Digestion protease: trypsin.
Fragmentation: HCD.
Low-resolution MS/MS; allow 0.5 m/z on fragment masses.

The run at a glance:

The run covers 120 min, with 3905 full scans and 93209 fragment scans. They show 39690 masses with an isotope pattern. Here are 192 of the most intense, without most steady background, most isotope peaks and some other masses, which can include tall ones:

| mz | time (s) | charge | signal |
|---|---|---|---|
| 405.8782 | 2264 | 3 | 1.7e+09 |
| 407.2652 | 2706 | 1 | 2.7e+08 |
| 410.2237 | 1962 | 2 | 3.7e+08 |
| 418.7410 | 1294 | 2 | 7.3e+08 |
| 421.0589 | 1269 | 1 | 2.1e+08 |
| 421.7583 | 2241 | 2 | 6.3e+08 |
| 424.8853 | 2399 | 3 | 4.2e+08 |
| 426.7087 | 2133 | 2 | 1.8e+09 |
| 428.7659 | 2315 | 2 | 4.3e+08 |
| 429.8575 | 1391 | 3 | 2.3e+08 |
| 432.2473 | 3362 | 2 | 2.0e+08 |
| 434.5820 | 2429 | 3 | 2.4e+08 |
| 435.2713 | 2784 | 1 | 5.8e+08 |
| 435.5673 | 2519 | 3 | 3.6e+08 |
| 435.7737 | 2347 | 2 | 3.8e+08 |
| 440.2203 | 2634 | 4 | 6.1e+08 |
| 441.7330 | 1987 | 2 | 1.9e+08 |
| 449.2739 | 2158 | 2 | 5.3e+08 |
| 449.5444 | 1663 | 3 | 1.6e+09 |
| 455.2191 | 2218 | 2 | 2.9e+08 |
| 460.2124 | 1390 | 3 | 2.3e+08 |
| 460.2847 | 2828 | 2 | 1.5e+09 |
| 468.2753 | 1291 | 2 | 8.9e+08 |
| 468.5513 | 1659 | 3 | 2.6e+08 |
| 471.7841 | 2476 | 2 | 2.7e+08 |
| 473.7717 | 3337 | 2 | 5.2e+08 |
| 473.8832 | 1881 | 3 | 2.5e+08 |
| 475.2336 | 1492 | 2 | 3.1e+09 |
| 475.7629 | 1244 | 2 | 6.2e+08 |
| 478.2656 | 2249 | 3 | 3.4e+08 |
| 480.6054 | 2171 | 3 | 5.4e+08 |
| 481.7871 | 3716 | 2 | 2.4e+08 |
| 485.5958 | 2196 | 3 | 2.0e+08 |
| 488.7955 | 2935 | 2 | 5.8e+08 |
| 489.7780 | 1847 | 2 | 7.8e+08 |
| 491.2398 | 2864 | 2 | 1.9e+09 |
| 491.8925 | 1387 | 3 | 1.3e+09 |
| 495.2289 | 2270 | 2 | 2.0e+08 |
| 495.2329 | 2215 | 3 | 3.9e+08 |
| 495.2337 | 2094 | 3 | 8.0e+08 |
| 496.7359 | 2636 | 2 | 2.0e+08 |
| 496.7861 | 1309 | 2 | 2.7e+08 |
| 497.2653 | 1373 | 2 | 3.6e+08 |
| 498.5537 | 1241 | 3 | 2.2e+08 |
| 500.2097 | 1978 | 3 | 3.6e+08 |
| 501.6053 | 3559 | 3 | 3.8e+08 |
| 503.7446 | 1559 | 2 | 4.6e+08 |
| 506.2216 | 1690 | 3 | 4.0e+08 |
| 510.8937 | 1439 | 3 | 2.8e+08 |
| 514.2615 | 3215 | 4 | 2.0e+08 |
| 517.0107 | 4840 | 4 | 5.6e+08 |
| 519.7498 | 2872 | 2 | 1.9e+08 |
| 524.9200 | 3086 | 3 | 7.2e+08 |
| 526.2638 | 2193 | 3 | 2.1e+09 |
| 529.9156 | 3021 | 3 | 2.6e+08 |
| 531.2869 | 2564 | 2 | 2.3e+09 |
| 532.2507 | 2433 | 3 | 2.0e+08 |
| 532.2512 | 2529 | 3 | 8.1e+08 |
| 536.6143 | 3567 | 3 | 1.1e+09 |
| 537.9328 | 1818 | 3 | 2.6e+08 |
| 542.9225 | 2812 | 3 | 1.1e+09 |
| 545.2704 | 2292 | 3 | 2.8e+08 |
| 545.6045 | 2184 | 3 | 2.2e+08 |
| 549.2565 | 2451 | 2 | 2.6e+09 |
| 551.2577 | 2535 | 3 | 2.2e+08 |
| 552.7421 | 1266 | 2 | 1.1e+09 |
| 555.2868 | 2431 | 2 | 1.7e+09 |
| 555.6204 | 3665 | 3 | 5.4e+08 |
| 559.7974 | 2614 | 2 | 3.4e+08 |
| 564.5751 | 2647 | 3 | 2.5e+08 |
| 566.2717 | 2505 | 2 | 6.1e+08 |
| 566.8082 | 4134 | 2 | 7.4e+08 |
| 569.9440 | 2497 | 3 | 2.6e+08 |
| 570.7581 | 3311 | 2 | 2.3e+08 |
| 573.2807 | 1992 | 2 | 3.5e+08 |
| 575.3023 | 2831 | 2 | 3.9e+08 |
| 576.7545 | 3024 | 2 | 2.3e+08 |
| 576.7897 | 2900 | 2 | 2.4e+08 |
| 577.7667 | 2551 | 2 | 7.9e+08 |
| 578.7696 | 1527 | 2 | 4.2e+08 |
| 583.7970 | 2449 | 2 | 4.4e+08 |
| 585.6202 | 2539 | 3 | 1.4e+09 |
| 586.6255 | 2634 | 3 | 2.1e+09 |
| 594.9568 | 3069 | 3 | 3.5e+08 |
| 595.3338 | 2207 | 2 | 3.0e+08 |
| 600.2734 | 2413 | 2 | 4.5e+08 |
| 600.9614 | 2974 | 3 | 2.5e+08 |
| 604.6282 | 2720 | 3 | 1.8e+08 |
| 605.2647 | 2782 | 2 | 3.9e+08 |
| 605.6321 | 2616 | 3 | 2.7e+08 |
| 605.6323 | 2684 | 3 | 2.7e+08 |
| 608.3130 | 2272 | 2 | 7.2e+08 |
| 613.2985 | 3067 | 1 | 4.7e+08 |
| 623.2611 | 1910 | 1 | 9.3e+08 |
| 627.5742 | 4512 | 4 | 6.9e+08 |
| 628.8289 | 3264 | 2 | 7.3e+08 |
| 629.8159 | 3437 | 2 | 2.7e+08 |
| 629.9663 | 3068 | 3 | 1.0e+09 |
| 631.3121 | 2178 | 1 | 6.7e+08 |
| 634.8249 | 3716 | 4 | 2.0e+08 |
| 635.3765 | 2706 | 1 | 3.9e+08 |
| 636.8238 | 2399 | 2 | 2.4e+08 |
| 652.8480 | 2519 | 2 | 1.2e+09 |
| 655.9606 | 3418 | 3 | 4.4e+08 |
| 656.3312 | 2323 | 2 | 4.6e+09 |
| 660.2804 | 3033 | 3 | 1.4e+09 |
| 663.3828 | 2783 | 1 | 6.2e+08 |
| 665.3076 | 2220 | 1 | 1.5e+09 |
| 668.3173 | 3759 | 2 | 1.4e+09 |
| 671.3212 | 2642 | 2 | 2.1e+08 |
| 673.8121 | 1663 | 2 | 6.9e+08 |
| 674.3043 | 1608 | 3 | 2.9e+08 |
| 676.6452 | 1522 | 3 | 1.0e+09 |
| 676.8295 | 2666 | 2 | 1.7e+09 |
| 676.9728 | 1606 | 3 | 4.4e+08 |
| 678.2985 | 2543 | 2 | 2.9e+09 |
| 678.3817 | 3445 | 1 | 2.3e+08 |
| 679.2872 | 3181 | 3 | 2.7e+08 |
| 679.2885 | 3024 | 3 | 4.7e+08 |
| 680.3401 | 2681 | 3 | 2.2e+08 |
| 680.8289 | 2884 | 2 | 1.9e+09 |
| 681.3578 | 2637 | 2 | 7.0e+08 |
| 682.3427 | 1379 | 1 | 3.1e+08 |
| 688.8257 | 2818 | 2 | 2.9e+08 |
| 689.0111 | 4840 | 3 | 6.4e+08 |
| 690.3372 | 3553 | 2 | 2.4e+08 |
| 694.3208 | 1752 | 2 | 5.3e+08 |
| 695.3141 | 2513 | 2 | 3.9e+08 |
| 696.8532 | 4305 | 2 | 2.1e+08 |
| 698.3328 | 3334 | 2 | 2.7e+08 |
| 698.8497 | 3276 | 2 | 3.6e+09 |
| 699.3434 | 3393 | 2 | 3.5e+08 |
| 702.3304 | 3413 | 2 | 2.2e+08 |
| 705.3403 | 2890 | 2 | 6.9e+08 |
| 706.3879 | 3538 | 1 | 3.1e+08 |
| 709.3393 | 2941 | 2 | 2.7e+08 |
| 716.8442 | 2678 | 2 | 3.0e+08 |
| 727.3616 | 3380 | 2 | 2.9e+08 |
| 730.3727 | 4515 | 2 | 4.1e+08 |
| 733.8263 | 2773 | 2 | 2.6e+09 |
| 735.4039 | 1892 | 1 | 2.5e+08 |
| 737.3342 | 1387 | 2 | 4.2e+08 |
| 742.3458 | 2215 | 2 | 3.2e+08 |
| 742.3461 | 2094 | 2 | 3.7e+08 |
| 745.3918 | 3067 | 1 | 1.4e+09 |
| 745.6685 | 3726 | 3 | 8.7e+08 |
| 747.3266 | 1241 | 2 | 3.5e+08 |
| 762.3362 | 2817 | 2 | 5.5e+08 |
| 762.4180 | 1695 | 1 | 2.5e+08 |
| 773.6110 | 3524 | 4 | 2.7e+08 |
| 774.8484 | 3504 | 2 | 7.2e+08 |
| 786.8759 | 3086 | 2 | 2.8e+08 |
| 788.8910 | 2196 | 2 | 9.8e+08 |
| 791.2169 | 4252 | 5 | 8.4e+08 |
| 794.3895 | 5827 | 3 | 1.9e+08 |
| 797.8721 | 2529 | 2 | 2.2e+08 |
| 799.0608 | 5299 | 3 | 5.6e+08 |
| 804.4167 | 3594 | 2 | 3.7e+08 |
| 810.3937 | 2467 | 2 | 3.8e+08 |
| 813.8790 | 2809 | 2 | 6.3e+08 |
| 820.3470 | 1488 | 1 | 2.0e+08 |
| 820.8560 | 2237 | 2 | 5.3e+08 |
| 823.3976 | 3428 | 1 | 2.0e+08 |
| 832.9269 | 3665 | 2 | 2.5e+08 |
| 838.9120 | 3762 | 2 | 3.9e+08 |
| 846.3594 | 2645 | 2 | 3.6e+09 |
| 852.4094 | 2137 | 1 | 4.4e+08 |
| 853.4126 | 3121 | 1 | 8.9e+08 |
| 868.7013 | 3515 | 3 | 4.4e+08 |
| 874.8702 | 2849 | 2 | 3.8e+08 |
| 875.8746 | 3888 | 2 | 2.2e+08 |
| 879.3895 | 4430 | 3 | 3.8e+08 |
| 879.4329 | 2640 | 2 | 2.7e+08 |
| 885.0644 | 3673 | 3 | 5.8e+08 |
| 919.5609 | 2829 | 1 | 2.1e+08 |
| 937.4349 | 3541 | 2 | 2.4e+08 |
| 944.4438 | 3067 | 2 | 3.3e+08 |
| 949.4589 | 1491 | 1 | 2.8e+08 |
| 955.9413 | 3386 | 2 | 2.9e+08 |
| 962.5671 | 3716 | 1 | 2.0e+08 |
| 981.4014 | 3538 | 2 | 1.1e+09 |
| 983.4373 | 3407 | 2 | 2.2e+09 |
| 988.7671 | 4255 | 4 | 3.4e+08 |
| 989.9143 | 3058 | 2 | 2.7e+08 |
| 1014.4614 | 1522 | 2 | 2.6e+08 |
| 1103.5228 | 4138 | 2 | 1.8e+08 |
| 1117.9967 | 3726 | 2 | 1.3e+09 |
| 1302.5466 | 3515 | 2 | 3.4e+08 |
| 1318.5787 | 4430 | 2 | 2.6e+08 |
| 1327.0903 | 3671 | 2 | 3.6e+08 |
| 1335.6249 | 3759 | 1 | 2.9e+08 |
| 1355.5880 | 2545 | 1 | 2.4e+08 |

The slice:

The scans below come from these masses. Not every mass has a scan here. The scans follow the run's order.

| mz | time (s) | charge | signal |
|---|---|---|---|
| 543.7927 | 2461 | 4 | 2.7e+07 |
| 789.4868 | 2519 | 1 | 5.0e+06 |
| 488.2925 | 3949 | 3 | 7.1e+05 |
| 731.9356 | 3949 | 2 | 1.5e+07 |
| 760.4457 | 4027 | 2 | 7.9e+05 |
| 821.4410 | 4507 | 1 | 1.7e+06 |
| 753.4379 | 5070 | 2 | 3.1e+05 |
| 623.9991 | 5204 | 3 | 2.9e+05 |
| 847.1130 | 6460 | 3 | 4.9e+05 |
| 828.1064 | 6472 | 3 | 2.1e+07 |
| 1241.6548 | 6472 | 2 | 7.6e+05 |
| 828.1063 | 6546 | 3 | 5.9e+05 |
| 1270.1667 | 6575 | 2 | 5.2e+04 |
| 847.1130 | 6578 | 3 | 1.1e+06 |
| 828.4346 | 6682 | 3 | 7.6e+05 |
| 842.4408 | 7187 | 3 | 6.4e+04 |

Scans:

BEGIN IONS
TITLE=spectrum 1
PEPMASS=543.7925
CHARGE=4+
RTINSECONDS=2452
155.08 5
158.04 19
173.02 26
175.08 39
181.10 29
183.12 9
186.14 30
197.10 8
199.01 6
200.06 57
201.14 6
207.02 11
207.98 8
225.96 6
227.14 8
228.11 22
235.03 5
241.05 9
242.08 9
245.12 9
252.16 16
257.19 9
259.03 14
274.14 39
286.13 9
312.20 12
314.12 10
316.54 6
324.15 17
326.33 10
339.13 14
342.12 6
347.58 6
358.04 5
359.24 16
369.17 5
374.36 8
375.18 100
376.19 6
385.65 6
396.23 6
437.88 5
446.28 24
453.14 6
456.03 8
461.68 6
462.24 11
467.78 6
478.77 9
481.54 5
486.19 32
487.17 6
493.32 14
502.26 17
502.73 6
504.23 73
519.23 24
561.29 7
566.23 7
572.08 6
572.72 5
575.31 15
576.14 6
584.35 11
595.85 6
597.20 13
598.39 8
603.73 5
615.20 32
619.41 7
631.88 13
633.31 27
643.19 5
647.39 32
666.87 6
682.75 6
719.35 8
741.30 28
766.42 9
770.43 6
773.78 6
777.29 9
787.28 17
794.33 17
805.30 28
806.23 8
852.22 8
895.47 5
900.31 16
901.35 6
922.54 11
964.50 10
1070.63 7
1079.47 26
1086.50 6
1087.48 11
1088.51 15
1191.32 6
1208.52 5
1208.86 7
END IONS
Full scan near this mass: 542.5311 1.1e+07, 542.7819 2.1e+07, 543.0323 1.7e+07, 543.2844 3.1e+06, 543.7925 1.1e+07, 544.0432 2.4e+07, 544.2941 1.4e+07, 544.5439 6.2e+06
Explained peaks: y1 (175.08), y2 (274.14), y3 (375.18), y4 (504.23), y5 (633.31), y7 (805.30), y10^2 (597.20), b2 (228.11), b4 (453.14), b4^2 (227.14), b5 (566.23), b7^2 (396.23), b13^2 (770.43), y1-17 (158.04), y4-18 (486.19), y7-18 (787.28), b3-17 (339.13), a2 (200.06), y3+i (376.19), y7+i (806.23)
Potential peptides: {"NLKPIKPM(+57.02)QFLGDEETVR": "possible", "(+57.02)-NLKPIKPMQFLGDEETVR": "unlikely"}
The site of the modification is ambiguous.

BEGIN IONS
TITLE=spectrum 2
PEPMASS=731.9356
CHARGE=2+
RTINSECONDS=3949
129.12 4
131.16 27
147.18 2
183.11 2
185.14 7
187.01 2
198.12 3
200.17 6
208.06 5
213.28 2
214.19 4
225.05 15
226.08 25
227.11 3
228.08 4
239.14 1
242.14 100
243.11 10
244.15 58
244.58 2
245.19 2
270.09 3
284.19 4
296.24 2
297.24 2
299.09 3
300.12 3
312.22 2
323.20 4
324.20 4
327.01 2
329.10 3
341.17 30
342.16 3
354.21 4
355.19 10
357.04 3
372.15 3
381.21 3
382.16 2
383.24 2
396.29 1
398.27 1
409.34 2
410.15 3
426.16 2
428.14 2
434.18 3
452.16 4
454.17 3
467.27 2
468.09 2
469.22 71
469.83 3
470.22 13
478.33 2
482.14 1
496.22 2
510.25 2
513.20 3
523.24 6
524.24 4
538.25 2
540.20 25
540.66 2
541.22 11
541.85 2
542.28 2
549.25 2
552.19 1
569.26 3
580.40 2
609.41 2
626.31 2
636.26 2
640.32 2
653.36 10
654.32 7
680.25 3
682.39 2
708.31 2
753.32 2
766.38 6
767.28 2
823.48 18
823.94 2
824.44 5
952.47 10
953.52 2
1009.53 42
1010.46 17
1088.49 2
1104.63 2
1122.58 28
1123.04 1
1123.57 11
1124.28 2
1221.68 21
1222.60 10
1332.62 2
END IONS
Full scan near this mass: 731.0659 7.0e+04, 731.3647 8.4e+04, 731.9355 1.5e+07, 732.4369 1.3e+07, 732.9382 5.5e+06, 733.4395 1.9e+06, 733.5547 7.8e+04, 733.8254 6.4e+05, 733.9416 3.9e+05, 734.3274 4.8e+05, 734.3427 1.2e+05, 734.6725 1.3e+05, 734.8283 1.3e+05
Explained peaks: y1 (147.18), y2 (244.15), y3 (372.15), y4 (469.22), y5 (540.20), y6 (653.36), y7 (766.38), y8 (823.48), y9 (952.47), y10 (1009.53), y11 (1122.58), y12 (1221.68), b2 (242.14), b3 (341.17), b4 (454.17), y1-18 (129.12), y2-18 (226.08), y3-18 (354.21), y3-17 (355.19), y4-17 (452.16), y5-17 (523.24), y11-18 (1104.63), y13-17 (1332.62), b2-17 (225.05), b3-18 (323.20), b3-17 (324.20), b7-17 (680.25), a2 (214.19), y7+i (767.28), y9+i (953.52), y10+i (1010.46), y12+i (1222.60)
Potential peptides: {"LQVLGEGLLAPQPK": "confident"}

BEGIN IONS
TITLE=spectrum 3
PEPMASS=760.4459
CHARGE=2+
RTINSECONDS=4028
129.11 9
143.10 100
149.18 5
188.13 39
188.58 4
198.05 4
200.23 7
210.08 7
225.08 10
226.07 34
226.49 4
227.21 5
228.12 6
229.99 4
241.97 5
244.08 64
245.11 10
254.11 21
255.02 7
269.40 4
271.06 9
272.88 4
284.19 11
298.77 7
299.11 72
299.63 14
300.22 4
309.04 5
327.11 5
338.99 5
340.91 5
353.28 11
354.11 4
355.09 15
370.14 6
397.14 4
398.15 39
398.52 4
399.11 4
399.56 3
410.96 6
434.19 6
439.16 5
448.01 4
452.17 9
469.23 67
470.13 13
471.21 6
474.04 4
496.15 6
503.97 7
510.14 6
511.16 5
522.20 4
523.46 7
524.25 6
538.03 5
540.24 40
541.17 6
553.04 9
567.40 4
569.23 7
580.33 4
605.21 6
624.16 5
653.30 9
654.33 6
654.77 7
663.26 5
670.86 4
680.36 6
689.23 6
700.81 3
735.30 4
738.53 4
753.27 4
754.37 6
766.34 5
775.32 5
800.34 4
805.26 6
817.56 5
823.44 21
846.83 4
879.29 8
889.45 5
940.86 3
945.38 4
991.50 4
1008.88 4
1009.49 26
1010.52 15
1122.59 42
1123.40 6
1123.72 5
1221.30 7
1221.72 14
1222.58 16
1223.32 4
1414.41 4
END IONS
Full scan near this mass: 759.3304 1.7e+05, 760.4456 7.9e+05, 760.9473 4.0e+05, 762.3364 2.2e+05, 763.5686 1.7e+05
Compared with scan 2, the neutral mass is about 57.02 Da heavier. Shared peaks include that scan's y4, y5, y6, y7, y8, y10, y11 and y12. Moved by the same mass: that scan's b2 to 299.11, b3 to 398.15.
Explained peaks: y2 (244.08), y4 (469.23), y5 (540.24), y6 (653.30), y7 (766.34), y8 (823.44), y10 (1009.49), y11 (1122.59), y12 (1221.72), b2 (299.11), b3 (398.15), b7 (754.37), y1-18 (129.11), y2-18 (226.07), y3-17 (355.09), y4-17 (452.17), y5-18 (522.20), y10-18 (991.50), y11-18^2 (553.04), b6-17 (680.36), a1 (143.10), a2 (271.06), a3 (370.14), y4+i (470.13), y5+i (541.17), y10+i (1010.52), y11+i (1123.40)
Potential peptides: {"(+57.02)-LQVLGEGLLAPQPK": "likely"}

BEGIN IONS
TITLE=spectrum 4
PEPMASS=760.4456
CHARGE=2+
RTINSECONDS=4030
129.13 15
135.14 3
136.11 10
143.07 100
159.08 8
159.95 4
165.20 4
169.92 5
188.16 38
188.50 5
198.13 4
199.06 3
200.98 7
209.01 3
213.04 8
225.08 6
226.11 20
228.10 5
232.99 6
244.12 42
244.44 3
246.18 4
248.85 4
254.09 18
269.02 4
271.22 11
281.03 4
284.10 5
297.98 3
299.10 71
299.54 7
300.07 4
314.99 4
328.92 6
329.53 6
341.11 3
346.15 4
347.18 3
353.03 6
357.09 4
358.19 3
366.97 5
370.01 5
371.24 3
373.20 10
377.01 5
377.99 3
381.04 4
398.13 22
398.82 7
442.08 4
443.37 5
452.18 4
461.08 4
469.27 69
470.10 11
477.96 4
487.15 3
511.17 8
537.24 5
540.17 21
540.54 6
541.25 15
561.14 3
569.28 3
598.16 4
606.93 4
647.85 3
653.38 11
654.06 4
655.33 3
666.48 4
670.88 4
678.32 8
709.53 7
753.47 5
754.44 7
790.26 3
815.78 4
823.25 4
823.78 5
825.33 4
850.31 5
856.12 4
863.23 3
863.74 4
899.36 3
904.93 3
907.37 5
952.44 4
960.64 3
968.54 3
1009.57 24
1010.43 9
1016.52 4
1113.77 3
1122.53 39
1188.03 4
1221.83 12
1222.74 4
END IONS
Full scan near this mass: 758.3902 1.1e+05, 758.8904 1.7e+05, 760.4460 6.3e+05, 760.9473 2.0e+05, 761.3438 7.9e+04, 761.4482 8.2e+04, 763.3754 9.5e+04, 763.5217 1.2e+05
Relative to scan 2, the neutral mass is about 57.02 Da heavier. The peaks in common include that scan's y2, y4, y5, y6, y10, y11 and y12. Moved by the same mass: scan 2's b2 to 299.10, b3 to 398.13, b4 to 511.17.
Explained peaks: y2 (244.12), y4 (469.27), y5 (540.17), y6 (653.38), y10 (1009.57), y11 (1122.53), y12 (1221.83), b2 (299.10), b3 (398.13), b4 (511.17), b7 (754.44), y1-18 (129.13), y2-18 (226.11), y4-17 (452.18), b2-18 (281.03), a1 (143.07), a2 (271.22), y4+i (470.10), y10+i (1010.43), y12+i (1222.74)
Potential peptides: {"(+57.02)-LQVLGEGLLAPQPK": "likely"}

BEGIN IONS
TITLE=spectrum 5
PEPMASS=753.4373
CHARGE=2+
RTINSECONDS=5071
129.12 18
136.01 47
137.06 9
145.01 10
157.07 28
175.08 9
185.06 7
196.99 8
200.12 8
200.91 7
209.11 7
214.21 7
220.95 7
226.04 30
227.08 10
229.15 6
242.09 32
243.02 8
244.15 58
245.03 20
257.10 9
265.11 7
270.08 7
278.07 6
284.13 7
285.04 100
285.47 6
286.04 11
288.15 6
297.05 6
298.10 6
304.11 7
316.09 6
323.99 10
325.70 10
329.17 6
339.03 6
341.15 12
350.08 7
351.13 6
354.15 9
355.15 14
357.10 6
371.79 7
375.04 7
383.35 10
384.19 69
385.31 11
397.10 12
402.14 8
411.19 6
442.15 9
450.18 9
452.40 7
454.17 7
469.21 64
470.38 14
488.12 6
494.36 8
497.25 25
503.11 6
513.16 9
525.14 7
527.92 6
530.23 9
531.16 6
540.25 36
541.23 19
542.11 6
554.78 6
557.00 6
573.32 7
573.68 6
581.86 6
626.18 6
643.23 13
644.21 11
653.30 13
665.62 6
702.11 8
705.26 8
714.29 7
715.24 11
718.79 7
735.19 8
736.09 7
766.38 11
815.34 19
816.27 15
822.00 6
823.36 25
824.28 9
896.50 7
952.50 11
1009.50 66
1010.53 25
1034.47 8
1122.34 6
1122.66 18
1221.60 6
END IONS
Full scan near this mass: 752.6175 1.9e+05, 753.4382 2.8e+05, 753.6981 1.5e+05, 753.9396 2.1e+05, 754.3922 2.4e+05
Against scan 2, this peptide measures about 43.00 Da heavier. The peaks in common include scan 2's y5, y6, y7, y8, y9, y10, y11 and y12. Moved by the same mass: that scan's b2 to 285.04, b3 to 384.19, b4 to 497.25.
Explained peaks: y2 (244.15), y4 (469.21), y5 (540.25), y6 (653.30), y7 (766.38), y8 (823.36), y9 (952.50), y10 (1009.50), y11 (1122.66), y12 (1221.60), b1 (157.07), b2 (285.04), b3 (384.19), b4 (497.25), y2-18 (226.04), y3-18 (354.15), y3-17 (355.15), a2 (257.10), a1 or y1-18 (129.12), b3+i (385.31), y4+i (470.38), y8+i (824.28), y10+i (1010.53)
Potential peptides: {"(+43.01)-LQVLGEGLLAPQPK": "probable"}

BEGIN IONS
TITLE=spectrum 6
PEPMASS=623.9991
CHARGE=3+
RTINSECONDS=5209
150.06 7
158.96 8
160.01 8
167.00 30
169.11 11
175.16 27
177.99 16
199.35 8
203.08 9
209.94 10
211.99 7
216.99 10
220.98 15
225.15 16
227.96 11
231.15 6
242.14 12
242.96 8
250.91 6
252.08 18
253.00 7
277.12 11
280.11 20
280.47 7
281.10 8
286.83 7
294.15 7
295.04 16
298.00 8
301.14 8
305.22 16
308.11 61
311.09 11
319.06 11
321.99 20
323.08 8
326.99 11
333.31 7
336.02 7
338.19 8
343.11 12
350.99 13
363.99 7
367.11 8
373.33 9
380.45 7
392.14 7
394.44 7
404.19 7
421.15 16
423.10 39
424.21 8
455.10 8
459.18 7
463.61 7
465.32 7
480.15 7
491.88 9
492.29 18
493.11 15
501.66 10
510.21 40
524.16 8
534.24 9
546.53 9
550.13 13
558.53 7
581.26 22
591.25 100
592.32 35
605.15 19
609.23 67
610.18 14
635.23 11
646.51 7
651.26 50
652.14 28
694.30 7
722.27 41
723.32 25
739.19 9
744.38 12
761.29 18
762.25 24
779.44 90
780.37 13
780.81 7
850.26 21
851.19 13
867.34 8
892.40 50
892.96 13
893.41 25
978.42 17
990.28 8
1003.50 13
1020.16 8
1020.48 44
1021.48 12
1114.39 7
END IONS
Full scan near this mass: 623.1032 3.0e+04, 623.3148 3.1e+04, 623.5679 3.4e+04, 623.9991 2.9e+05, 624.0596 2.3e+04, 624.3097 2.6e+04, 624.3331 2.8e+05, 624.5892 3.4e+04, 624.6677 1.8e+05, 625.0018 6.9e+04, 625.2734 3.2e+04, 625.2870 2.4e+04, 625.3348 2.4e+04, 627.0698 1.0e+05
Explained peaks: y1 (175.16), y2 (321.99), y3 (421.15), y4 (550.13), y5 (651.26), y6 (779.44), y7 (892.40), y8 (1020.48), b2 (308.11), b3 (423.10), b3^2 (211.99), b4 (510.21), b5 (609.23), b5^2 (305.22), b6 (722.27), b8 (978.42), b9^2 (546.53), y3-17 (404.19), y6-18 (761.29), b5-18 (591.25), a1 (167.00), a2 (280.11), a5 (581.26), a6 (694.30), b3+i (424.21), b5-18+i (592.32), b6+i (723.32), y6+i (780.37), y8+i (1021.48)
Potential peptides: {"(+57.02)-HLDSVLQQLQTEVFR": "possible", "H(+57.02)LDSVLQQLQTEVFR": "unlikely"}
The site of the modification is ambiguous.

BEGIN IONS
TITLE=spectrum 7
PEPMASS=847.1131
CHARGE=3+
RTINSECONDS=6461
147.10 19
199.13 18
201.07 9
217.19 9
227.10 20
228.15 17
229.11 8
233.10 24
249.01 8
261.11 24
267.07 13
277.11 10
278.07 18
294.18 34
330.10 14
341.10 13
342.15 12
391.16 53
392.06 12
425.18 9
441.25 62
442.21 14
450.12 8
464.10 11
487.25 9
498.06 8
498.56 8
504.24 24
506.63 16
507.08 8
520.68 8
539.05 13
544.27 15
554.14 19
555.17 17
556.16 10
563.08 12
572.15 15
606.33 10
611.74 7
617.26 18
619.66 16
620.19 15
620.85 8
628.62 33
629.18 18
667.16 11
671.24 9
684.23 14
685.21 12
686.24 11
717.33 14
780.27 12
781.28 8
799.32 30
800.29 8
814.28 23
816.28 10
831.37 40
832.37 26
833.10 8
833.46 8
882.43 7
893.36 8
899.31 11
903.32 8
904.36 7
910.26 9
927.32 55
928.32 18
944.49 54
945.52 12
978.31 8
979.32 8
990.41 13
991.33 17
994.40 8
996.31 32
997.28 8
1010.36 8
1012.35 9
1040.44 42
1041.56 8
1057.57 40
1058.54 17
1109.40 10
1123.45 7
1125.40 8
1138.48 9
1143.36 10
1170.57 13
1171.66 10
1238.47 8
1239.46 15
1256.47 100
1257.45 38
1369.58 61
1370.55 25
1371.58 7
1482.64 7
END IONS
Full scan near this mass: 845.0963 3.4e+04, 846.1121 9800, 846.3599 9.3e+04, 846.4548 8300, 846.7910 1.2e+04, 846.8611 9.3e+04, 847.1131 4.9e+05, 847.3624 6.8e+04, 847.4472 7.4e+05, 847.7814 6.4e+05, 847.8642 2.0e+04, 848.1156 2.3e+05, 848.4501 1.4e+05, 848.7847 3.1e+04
Explained peaks: y1 (147.10), y2 (294.18), y3 (441.25), y5 (717.33), y6 (831.37), y7 (944.49), y8 (1057.57), y9 (1170.57), b2 (261.11), b5 (684.23), b6 (799.32), b7 (927.32), b8 (1040.44), b8^2 (520.68), b10 (1256.47), b10^2 (628.62), b11 (1369.58), b12 (1482.64), y2-17 (277.11), b10-18 (1238.47), a2 (233.10), y3+i (442.21), b6+i (800.29), y6+i (832.37), b7+i (928.32), y7+i (945.52), b8+i (1041.56), y8+i (1058.54), y9+i (1171.66), b10+i (1257.45), b11+i (1370.55)
Potential peptides: {"LFNDH(+57.02)DQLTDLILLNYIFFK": "possible", "LFND(+57.02)HDQLTDLILLNYIFFK": "unlikely"}
The site of the modification is ambiguous.

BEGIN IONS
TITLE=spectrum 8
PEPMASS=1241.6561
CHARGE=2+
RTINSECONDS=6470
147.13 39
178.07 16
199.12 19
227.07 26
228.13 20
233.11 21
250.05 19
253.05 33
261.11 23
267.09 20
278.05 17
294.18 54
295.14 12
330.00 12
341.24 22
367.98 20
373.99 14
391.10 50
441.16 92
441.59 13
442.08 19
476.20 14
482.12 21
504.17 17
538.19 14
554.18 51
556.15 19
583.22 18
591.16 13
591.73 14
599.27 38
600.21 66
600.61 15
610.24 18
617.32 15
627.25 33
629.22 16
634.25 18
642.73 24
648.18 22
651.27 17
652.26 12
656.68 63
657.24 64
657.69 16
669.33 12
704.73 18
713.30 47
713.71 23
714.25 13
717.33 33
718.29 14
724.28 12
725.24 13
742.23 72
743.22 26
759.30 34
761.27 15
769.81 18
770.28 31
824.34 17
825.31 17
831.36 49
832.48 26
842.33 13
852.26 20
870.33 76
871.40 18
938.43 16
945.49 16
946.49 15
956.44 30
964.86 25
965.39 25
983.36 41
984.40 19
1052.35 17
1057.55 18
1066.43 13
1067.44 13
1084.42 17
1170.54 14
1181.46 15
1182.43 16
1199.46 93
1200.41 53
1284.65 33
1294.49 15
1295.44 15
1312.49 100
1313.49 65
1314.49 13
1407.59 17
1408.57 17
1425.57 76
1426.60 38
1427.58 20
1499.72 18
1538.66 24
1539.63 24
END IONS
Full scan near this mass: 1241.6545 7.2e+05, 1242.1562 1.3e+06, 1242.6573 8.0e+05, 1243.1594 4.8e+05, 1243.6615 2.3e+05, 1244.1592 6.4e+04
Explained peaks: y1 (147.13), y2 (294.18), y3 (441.16), y4 (554.18), y5 (717.33), y6 (831.36), y8 (1057.55), y9 (1170.54), y12 (1499.72), b2 (261.11), b5 (627.25), b6 (742.23), b7 (870.33), b8 (983.36), b9 (1084.42), b10 (1199.46), b10^2 (600.21), b11 (1312.49), b12 (1425.57), b12^2 (713.30), b13 (1538.66), b5-17 (610.24), b6-18 (724.28), b6-17 (725.24), b7-18 (852.26), b8-18 (965.39), b9-18 (1066.43), b9-17 (1067.44), b10-18 (1181.46), b10-17 (1182.43), b11-18 (1294.49), b11-17 (1295.44), b12-18 (1407.59), b12-17 (1408.57), a2 (233.11), a5 (599.27), a7 (842.33), y5+i (718.29), b6+i (743.22), y6+i (832.48), b7+i (871.40), b8+i (984.40), b10+i (1200.41), b11+i (1313.49), b12+i (1426.60), b13+i (1539.63)
Potential peptides: {"LFNDHDQLTDLILLNYIFFK": "confident"}

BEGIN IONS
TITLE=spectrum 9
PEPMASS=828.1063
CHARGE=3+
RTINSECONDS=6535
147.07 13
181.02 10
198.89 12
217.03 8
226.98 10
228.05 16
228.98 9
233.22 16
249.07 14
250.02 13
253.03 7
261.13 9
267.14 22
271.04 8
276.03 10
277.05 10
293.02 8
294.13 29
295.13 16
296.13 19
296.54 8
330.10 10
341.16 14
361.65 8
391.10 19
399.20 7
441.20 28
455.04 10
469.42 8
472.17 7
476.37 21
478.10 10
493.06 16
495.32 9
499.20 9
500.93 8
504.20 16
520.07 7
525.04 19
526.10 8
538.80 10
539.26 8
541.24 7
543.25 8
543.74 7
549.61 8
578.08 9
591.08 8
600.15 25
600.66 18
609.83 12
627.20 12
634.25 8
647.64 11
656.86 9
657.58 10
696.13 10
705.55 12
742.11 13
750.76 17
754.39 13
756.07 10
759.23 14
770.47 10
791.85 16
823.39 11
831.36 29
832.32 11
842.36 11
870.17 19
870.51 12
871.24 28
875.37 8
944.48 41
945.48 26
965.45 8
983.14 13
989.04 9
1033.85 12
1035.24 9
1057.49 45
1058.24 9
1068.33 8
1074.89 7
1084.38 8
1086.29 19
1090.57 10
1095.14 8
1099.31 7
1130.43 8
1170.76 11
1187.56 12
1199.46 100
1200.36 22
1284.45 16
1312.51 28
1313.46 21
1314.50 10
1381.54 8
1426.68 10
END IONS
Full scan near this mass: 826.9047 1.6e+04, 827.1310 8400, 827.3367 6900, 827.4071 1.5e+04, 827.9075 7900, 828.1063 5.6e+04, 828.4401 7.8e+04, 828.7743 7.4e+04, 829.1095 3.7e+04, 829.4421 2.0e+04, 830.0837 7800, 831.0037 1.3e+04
The same neutral mass as scan 8, in a different charge state. The peaks in common include scan 8's b10^2, b11, y1, y2, y3, y6, y8 and y9.
Explained peaks: y1 (147.07), y2 (294.13), y3 (441.20), y6 (831.36), y7 (944.48), y8 (1057.49), y9 (1170.76), y14^2 (871.24), b2 (261.13), b5 (627.20), b9 (1084.38), b10 (1199.46), b10^2 (600.15), b11 (1312.51), b11^2 (656.86), b18^2 (1095.14), b4-18 (472.17), a7 (842.36), b16^2 or b8-18 (965.45), y6+i (832.32), y7+i (945.48), b10+i (1200.36), b11+i (1313.46)
Potential peptides: {"LFNDHDQLTDLILLNYIFFK": "confident"}

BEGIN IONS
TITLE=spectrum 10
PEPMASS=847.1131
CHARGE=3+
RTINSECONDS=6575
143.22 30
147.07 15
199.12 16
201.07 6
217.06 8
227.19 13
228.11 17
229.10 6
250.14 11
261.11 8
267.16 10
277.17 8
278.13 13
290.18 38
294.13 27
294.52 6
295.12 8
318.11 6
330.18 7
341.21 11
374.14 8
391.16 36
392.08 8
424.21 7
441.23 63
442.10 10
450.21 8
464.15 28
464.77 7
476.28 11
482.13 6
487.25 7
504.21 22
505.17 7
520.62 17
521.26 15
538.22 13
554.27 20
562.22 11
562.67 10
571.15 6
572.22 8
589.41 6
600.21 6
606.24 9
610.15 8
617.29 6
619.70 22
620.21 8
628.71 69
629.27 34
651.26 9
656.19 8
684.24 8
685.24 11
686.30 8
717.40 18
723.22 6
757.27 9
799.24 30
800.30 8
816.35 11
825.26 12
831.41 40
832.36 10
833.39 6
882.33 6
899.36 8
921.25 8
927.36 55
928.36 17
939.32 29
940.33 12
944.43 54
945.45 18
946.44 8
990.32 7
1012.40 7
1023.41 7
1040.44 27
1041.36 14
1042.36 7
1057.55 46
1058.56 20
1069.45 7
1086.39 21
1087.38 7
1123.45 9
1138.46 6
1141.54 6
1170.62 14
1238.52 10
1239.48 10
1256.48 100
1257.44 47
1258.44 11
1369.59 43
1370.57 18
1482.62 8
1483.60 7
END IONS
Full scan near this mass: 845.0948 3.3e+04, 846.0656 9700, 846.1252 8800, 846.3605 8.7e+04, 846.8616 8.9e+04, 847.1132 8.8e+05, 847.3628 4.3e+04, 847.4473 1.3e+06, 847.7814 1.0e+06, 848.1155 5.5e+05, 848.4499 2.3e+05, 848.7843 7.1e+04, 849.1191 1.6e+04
Explained peaks: y1 (147.07), y2 (294.13), y3 (441.23), y4 (554.27), y5 (717.40), y6 (831.41), y7 (944.43), y8 (1057.55), y9 (1170.62), b2 (261.11), b5 (684.24), b6 (799.24), b7 (927.36), b7^2 (464.15), b8 (1040.44), b8^2 (520.62), b9 (1141.54), b9^2 (571.15), b10 (1256.48), b10^2 (628.71), b11 (1369.59), b11^2 (685.24), b12 (1482.62), y2-17 (277.17), y3-17 (424.21), b8-17 (1023.41), b10-18 (1238.52), b10-17 (1239.48), b10-18^2 (619.70), a7 (899.36), a8 (1012.40), b9-18 or b18^2 (1123.45), y3+i (442.10), b6+i (800.30), y6+i (832.36), b7+i (928.36), y7+i (945.45), b8+i (1041.36), y8+i (1058.56), b10+i (1257.44), b11+i (1370.57), b12+i (1483.60)
Potential peptides: {"LFNDH(+57.02)DQLTDLILLNYIFFK": "possible", "LFND(+57.02)HDQLTDLILLNYIFFK": "unlikely"}
The site of the modification is ambiguous.

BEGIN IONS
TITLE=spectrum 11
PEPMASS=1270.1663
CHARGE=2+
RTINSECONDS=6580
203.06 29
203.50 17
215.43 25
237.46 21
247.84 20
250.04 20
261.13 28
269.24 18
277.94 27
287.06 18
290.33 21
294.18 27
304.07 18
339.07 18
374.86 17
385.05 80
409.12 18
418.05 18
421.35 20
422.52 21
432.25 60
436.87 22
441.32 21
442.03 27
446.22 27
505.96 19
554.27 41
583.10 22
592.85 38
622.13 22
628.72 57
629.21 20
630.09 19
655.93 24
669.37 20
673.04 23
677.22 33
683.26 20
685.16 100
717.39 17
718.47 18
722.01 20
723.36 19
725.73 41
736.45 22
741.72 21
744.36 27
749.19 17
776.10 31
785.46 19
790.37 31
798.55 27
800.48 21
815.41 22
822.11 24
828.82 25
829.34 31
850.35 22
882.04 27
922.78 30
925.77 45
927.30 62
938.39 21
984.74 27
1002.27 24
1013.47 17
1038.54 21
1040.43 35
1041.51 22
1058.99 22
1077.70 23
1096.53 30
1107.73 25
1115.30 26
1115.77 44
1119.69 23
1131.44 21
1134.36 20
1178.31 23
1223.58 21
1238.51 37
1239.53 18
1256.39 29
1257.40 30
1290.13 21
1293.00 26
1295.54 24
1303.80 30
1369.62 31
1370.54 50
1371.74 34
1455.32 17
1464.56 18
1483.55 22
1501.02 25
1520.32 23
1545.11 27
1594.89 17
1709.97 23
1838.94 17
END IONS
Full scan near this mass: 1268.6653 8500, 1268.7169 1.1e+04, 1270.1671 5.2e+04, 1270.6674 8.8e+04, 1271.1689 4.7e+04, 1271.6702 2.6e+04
Explained peaks: y2 (294.18), y3 (441.32), y4 (554.27), y5 (717.39), b2 (261.13), b7 (927.30), b8 (1040.43), b10 (1256.39), b10^2 (628.72), b11 (1369.62), y13-18 (1594.89), y15-17 (1838.94), b10-18 (1238.51), b12-18 (1464.56), b8+i (1041.51), b10-18+i (1239.53)
Potential peptides: {"LFNDH(+57.02)DQLTDLILLNYIFFK": "possible", "LFND(+57.02)HDQLTDLILLNYIFFK": "unlikely", "LFNDHD(+57.02)QLTDLILLNYIFFK": "unlikely", "(+57.02)-LFNDHDQLTDLILLNYIFFK": "unlikely"}
The site of the modification is ambiguous.

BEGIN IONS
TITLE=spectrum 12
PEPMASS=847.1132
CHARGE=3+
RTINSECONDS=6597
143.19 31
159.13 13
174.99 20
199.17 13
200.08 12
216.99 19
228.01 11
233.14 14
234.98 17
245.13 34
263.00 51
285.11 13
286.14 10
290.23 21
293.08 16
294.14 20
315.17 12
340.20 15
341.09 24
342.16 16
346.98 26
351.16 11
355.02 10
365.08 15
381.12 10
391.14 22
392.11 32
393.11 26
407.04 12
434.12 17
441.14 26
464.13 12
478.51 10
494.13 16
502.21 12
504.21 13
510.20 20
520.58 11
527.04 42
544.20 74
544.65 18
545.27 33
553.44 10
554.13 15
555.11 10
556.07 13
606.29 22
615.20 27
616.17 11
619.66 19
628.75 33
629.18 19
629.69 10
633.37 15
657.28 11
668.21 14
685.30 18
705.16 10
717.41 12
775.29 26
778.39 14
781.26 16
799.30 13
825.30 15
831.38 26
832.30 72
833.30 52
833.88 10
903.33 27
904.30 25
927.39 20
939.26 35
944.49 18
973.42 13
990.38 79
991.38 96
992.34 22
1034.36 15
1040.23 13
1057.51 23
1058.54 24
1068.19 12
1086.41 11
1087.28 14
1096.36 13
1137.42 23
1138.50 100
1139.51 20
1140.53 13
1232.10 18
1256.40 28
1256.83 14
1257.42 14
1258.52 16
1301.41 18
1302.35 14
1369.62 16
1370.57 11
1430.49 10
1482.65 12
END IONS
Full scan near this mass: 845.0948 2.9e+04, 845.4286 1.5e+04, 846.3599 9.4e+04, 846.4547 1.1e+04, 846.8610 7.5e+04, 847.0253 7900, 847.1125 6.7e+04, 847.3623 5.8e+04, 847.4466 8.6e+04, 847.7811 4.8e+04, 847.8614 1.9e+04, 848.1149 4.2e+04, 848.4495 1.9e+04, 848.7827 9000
Explained peaks: y2 (294.14), y3 (441.14), y4 (554.13), y5 (717.41), y6 (831.38), y7 (944.49), y8 (1057.51), b6 (799.30), b7^2 (464.13), b10 (1256.40), b10^2 (628.75), b11 (1369.62), b11^2 (685.30), b12 (1482.65), b6-18 (781.26), a1 (143.19), b7 or y7-17 (927.39), b11+i (1370.57)
Potential peptides: {"(+57.02)-LFNDHDQLTDLILLNYIFFK": "possible", "LFNDH(+57.02)DQLTDLILLNYIFFK": "unlikely", "LFND(+57.02)HDQLTDLILLNYIFFK": "unlikely", "LFNDHD(+57.02)QLTDLILLNYIFFK": "unlikely"}
The site of the modification is ambiguous.

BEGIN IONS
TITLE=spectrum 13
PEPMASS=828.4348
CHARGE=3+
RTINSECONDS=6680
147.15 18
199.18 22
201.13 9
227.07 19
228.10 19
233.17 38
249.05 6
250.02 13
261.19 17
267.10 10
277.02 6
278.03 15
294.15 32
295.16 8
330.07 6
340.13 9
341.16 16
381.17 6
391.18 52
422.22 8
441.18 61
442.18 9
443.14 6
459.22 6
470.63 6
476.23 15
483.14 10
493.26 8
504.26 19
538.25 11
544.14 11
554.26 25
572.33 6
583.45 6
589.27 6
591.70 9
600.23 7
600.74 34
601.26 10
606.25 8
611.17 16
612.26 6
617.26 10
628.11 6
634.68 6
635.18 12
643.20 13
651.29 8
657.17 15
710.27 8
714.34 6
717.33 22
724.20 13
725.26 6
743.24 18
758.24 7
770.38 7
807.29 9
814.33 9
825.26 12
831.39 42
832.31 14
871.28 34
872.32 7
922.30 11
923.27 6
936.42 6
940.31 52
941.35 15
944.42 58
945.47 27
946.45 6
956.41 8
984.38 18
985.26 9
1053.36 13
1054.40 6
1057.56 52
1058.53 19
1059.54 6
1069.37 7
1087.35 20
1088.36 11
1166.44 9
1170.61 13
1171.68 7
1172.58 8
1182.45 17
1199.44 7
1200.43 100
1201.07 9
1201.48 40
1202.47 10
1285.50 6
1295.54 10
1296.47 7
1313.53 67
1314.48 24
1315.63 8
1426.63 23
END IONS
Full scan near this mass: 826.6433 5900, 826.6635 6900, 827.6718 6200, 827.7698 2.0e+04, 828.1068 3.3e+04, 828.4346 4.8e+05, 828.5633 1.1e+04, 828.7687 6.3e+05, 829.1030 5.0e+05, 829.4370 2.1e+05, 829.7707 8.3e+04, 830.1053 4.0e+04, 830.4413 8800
Against scan 8, this peptide measures about 0.98 Da heavier. Recurring here: that scan's y1, y2, y3, y4, y5, y6, y8 and y9.
Explained peaks: y1 (147.15), y2 (294.15), y3 (441.18), y4 (554.26), y5 (717.33), y6 (831.39), y7 (944.42), y8 (1057.56), y9 (1170.61), y13^2 (807.29), b2 (261.19), b5 (628.11), b6 (743.24), b7 (871.28), b8 (984.38), b10 (1200.43), b10^2 (600.74), b11 (1313.53), b11^2 (657.17), b12 (1426.63), b13^2 (770.38), y6-17 (814.33), b5-17 (611.17), b10-18 (1182.45), b10-18^2 (591.70), b11-18 (1295.54), a2 (233.17), a5 (600.23), y3+i (442.18), b5-17+i (612.26), y6+i (832.31), b7+i (872.32), y7+i (945.47), b8+i (985.26), y8+i (1058.53), y9+i (1171.68), b11+i (1314.48)
Potential peptides: {"LFN(+0.98)DHDQLTDLILLNYIFFK": "probable"}

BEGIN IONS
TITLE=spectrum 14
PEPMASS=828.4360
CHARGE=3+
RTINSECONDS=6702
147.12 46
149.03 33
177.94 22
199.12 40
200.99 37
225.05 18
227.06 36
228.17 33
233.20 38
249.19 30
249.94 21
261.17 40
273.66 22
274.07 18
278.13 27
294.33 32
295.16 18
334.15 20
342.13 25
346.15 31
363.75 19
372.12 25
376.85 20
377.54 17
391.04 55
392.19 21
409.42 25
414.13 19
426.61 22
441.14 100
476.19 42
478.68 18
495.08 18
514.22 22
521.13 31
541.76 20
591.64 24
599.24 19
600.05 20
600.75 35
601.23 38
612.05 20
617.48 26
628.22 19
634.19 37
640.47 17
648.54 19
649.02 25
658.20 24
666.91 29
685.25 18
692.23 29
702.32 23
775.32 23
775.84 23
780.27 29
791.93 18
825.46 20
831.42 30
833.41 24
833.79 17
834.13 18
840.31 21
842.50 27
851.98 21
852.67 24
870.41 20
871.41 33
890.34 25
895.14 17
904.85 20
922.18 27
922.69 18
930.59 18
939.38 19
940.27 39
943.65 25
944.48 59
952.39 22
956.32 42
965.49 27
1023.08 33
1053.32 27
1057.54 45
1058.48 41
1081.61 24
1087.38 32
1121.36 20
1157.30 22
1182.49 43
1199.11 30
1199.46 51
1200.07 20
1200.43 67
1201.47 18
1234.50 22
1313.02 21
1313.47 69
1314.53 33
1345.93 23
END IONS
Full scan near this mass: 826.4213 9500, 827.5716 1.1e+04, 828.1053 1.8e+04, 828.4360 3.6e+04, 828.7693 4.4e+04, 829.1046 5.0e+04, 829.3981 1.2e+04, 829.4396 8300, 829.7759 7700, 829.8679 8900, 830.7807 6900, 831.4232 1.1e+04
Same precursor as scan 13 and at about the same time. The peaks in common include scan 13's b10^2, b11, y1, y2, y3, y6, y7 and y8.
Explained peaks: y1 (147.12), y2 (294.33), y3 (441.14), y6 (831.42), y7 (944.48), y8 (1057.54), b2 (261.17), b5 (628.22), b6^2 (372.12), b10 (1200.43), b10^2 (601.23), b11 (1313.47), b16^2 (965.49), a2 (233.20), b7 or y14^2 (871.41), b10+i (1201.47), b11+i (1314.53)
Potential peptides: {"LFN(+0.98)DHDQLTDLILLNYIFFK": "probable"}

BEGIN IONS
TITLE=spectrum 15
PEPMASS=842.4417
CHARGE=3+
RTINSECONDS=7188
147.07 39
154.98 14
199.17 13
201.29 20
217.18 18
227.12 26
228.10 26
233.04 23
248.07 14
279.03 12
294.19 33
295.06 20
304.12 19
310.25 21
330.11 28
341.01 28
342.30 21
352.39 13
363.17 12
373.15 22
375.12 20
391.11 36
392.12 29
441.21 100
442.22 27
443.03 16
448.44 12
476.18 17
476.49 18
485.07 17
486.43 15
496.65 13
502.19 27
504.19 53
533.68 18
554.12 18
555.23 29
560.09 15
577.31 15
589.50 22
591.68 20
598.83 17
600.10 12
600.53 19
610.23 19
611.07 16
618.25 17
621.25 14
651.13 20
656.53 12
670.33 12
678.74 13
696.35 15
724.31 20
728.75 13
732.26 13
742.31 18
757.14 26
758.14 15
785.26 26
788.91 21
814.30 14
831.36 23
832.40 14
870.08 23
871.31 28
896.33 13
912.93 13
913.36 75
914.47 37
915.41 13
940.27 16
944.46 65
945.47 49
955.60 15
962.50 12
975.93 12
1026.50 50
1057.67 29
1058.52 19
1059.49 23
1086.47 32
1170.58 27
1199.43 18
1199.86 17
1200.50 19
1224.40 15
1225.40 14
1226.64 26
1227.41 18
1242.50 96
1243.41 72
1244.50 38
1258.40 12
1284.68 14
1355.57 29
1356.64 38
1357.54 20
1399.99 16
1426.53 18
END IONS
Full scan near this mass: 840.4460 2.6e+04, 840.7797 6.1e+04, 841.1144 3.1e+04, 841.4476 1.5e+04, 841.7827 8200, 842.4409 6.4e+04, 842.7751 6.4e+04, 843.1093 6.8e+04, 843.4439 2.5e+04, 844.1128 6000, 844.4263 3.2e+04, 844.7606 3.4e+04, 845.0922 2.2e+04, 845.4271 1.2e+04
Compared with scan 8, this peptide measures about 43.01 Da heavier. Recurring here: scan 8's y1, y2, y3, y6, y8 and y9. Moved by the same mass: scan 8's b2 to 304.12, b5 to 670.33, b6 to 785.26, b7 to 913.36, b8 to 1026.50.
Explained peaks: y1 (147.07), y2 (294.19), y3 (441.21), y6 (831.36), y7 (944.46), y8 (1057.67), y9 (1170.58), y14^2 (871.31), b2 (304.12), b5 (670.33), b6 (785.26), b7 (913.36), b8 (1026.50), b10 (1242.50), b11 (1355.57), b11^2 (678.74), y3+i (442.22), y6+i (832.40), b7+i (914.47), y7+i (945.47), y8+i (1058.52), b10+i (1243.41)
Potential peptides: {"(+43.01)-LFNDHDQLTDLILLNYIFFK": "probable"}

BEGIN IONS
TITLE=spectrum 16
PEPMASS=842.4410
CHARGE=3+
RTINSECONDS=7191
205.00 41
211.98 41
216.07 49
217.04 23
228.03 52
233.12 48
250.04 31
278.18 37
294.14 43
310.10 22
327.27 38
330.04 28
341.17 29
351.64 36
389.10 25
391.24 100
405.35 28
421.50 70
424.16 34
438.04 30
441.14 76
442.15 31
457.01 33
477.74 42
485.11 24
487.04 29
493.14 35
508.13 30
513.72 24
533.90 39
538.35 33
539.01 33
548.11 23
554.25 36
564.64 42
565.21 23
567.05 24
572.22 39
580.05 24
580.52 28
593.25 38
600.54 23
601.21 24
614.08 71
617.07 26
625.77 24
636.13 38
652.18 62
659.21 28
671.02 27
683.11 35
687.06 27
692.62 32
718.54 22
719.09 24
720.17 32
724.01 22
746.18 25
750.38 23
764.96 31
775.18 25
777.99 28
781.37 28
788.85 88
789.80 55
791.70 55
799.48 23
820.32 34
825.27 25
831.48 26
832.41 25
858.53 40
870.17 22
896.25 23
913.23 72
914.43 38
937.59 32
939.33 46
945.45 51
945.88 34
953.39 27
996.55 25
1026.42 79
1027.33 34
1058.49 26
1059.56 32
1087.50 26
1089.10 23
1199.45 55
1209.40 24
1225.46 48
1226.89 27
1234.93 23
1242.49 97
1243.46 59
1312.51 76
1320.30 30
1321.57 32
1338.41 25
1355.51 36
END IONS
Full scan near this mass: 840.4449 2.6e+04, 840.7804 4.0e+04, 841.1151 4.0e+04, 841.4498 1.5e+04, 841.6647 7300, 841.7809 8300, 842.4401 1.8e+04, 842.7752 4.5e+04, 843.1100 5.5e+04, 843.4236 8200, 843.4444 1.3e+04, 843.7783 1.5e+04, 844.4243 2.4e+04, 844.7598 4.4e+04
The same precursor as scan 15 and at about the same time. Recurring here: scan 15's b8, b10, b11, y2, y3 and y6.
Explained peaks: y2 (294.14), y3 (441.14), y4 (554.25), y6 (831.48), y12^2 (750.38), b8 (1026.42), b8^2 (513.72), b10 (1242.49), b11 (1355.51), b13^2 (791.70), y3+i (442.15), b8+i (1027.33), b10+i (1243.46)
Potential peptides: {"(+43.01)-LFNDHDQLTDLILLNYIFFK": "likely"}

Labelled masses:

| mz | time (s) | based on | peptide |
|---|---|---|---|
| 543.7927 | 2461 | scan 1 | NLKPIKPM(+57.02)QFLGDEETVR (only a guess) |
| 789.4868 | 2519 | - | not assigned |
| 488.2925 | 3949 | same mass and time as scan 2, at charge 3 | LQVLGEGLLAPQPK |
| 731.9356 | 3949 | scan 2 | LQVLGEGLLAPQPK |
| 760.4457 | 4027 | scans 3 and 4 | (+57.02)-LQVLGEGLLAPQPK (uncertain) |
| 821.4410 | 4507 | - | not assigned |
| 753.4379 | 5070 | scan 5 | (+43.01)-LQVLGEGLLAPQPK |
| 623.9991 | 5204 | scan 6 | (+57.02)-HLDSVLQQLQTEVFR (uncertain) |
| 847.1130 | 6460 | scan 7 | LFNDH(+57.02)DQLTDLILLNYIFFK (only a guess) |
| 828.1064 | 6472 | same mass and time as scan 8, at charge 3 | LFNDHDQLTDLILLNYIFFK |
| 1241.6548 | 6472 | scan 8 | LFNDHDQLTDLILLNYIFFK |
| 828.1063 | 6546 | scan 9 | LFNDHDQLTDLILLNYIFFK |
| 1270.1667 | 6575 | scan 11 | LFNDH(+57.02)DQLTDLILLNYIFFK (only a guess) |
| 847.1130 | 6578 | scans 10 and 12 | (+57.02)-LFNDHDQLTDLILLNYIFFK (only a guess) |
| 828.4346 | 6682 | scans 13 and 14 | LFN(+0.98)DHDQLTDLILLNYIFFK |
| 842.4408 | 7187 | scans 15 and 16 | (+43.01)-LFNDHDQLTDLILLNYIFFK |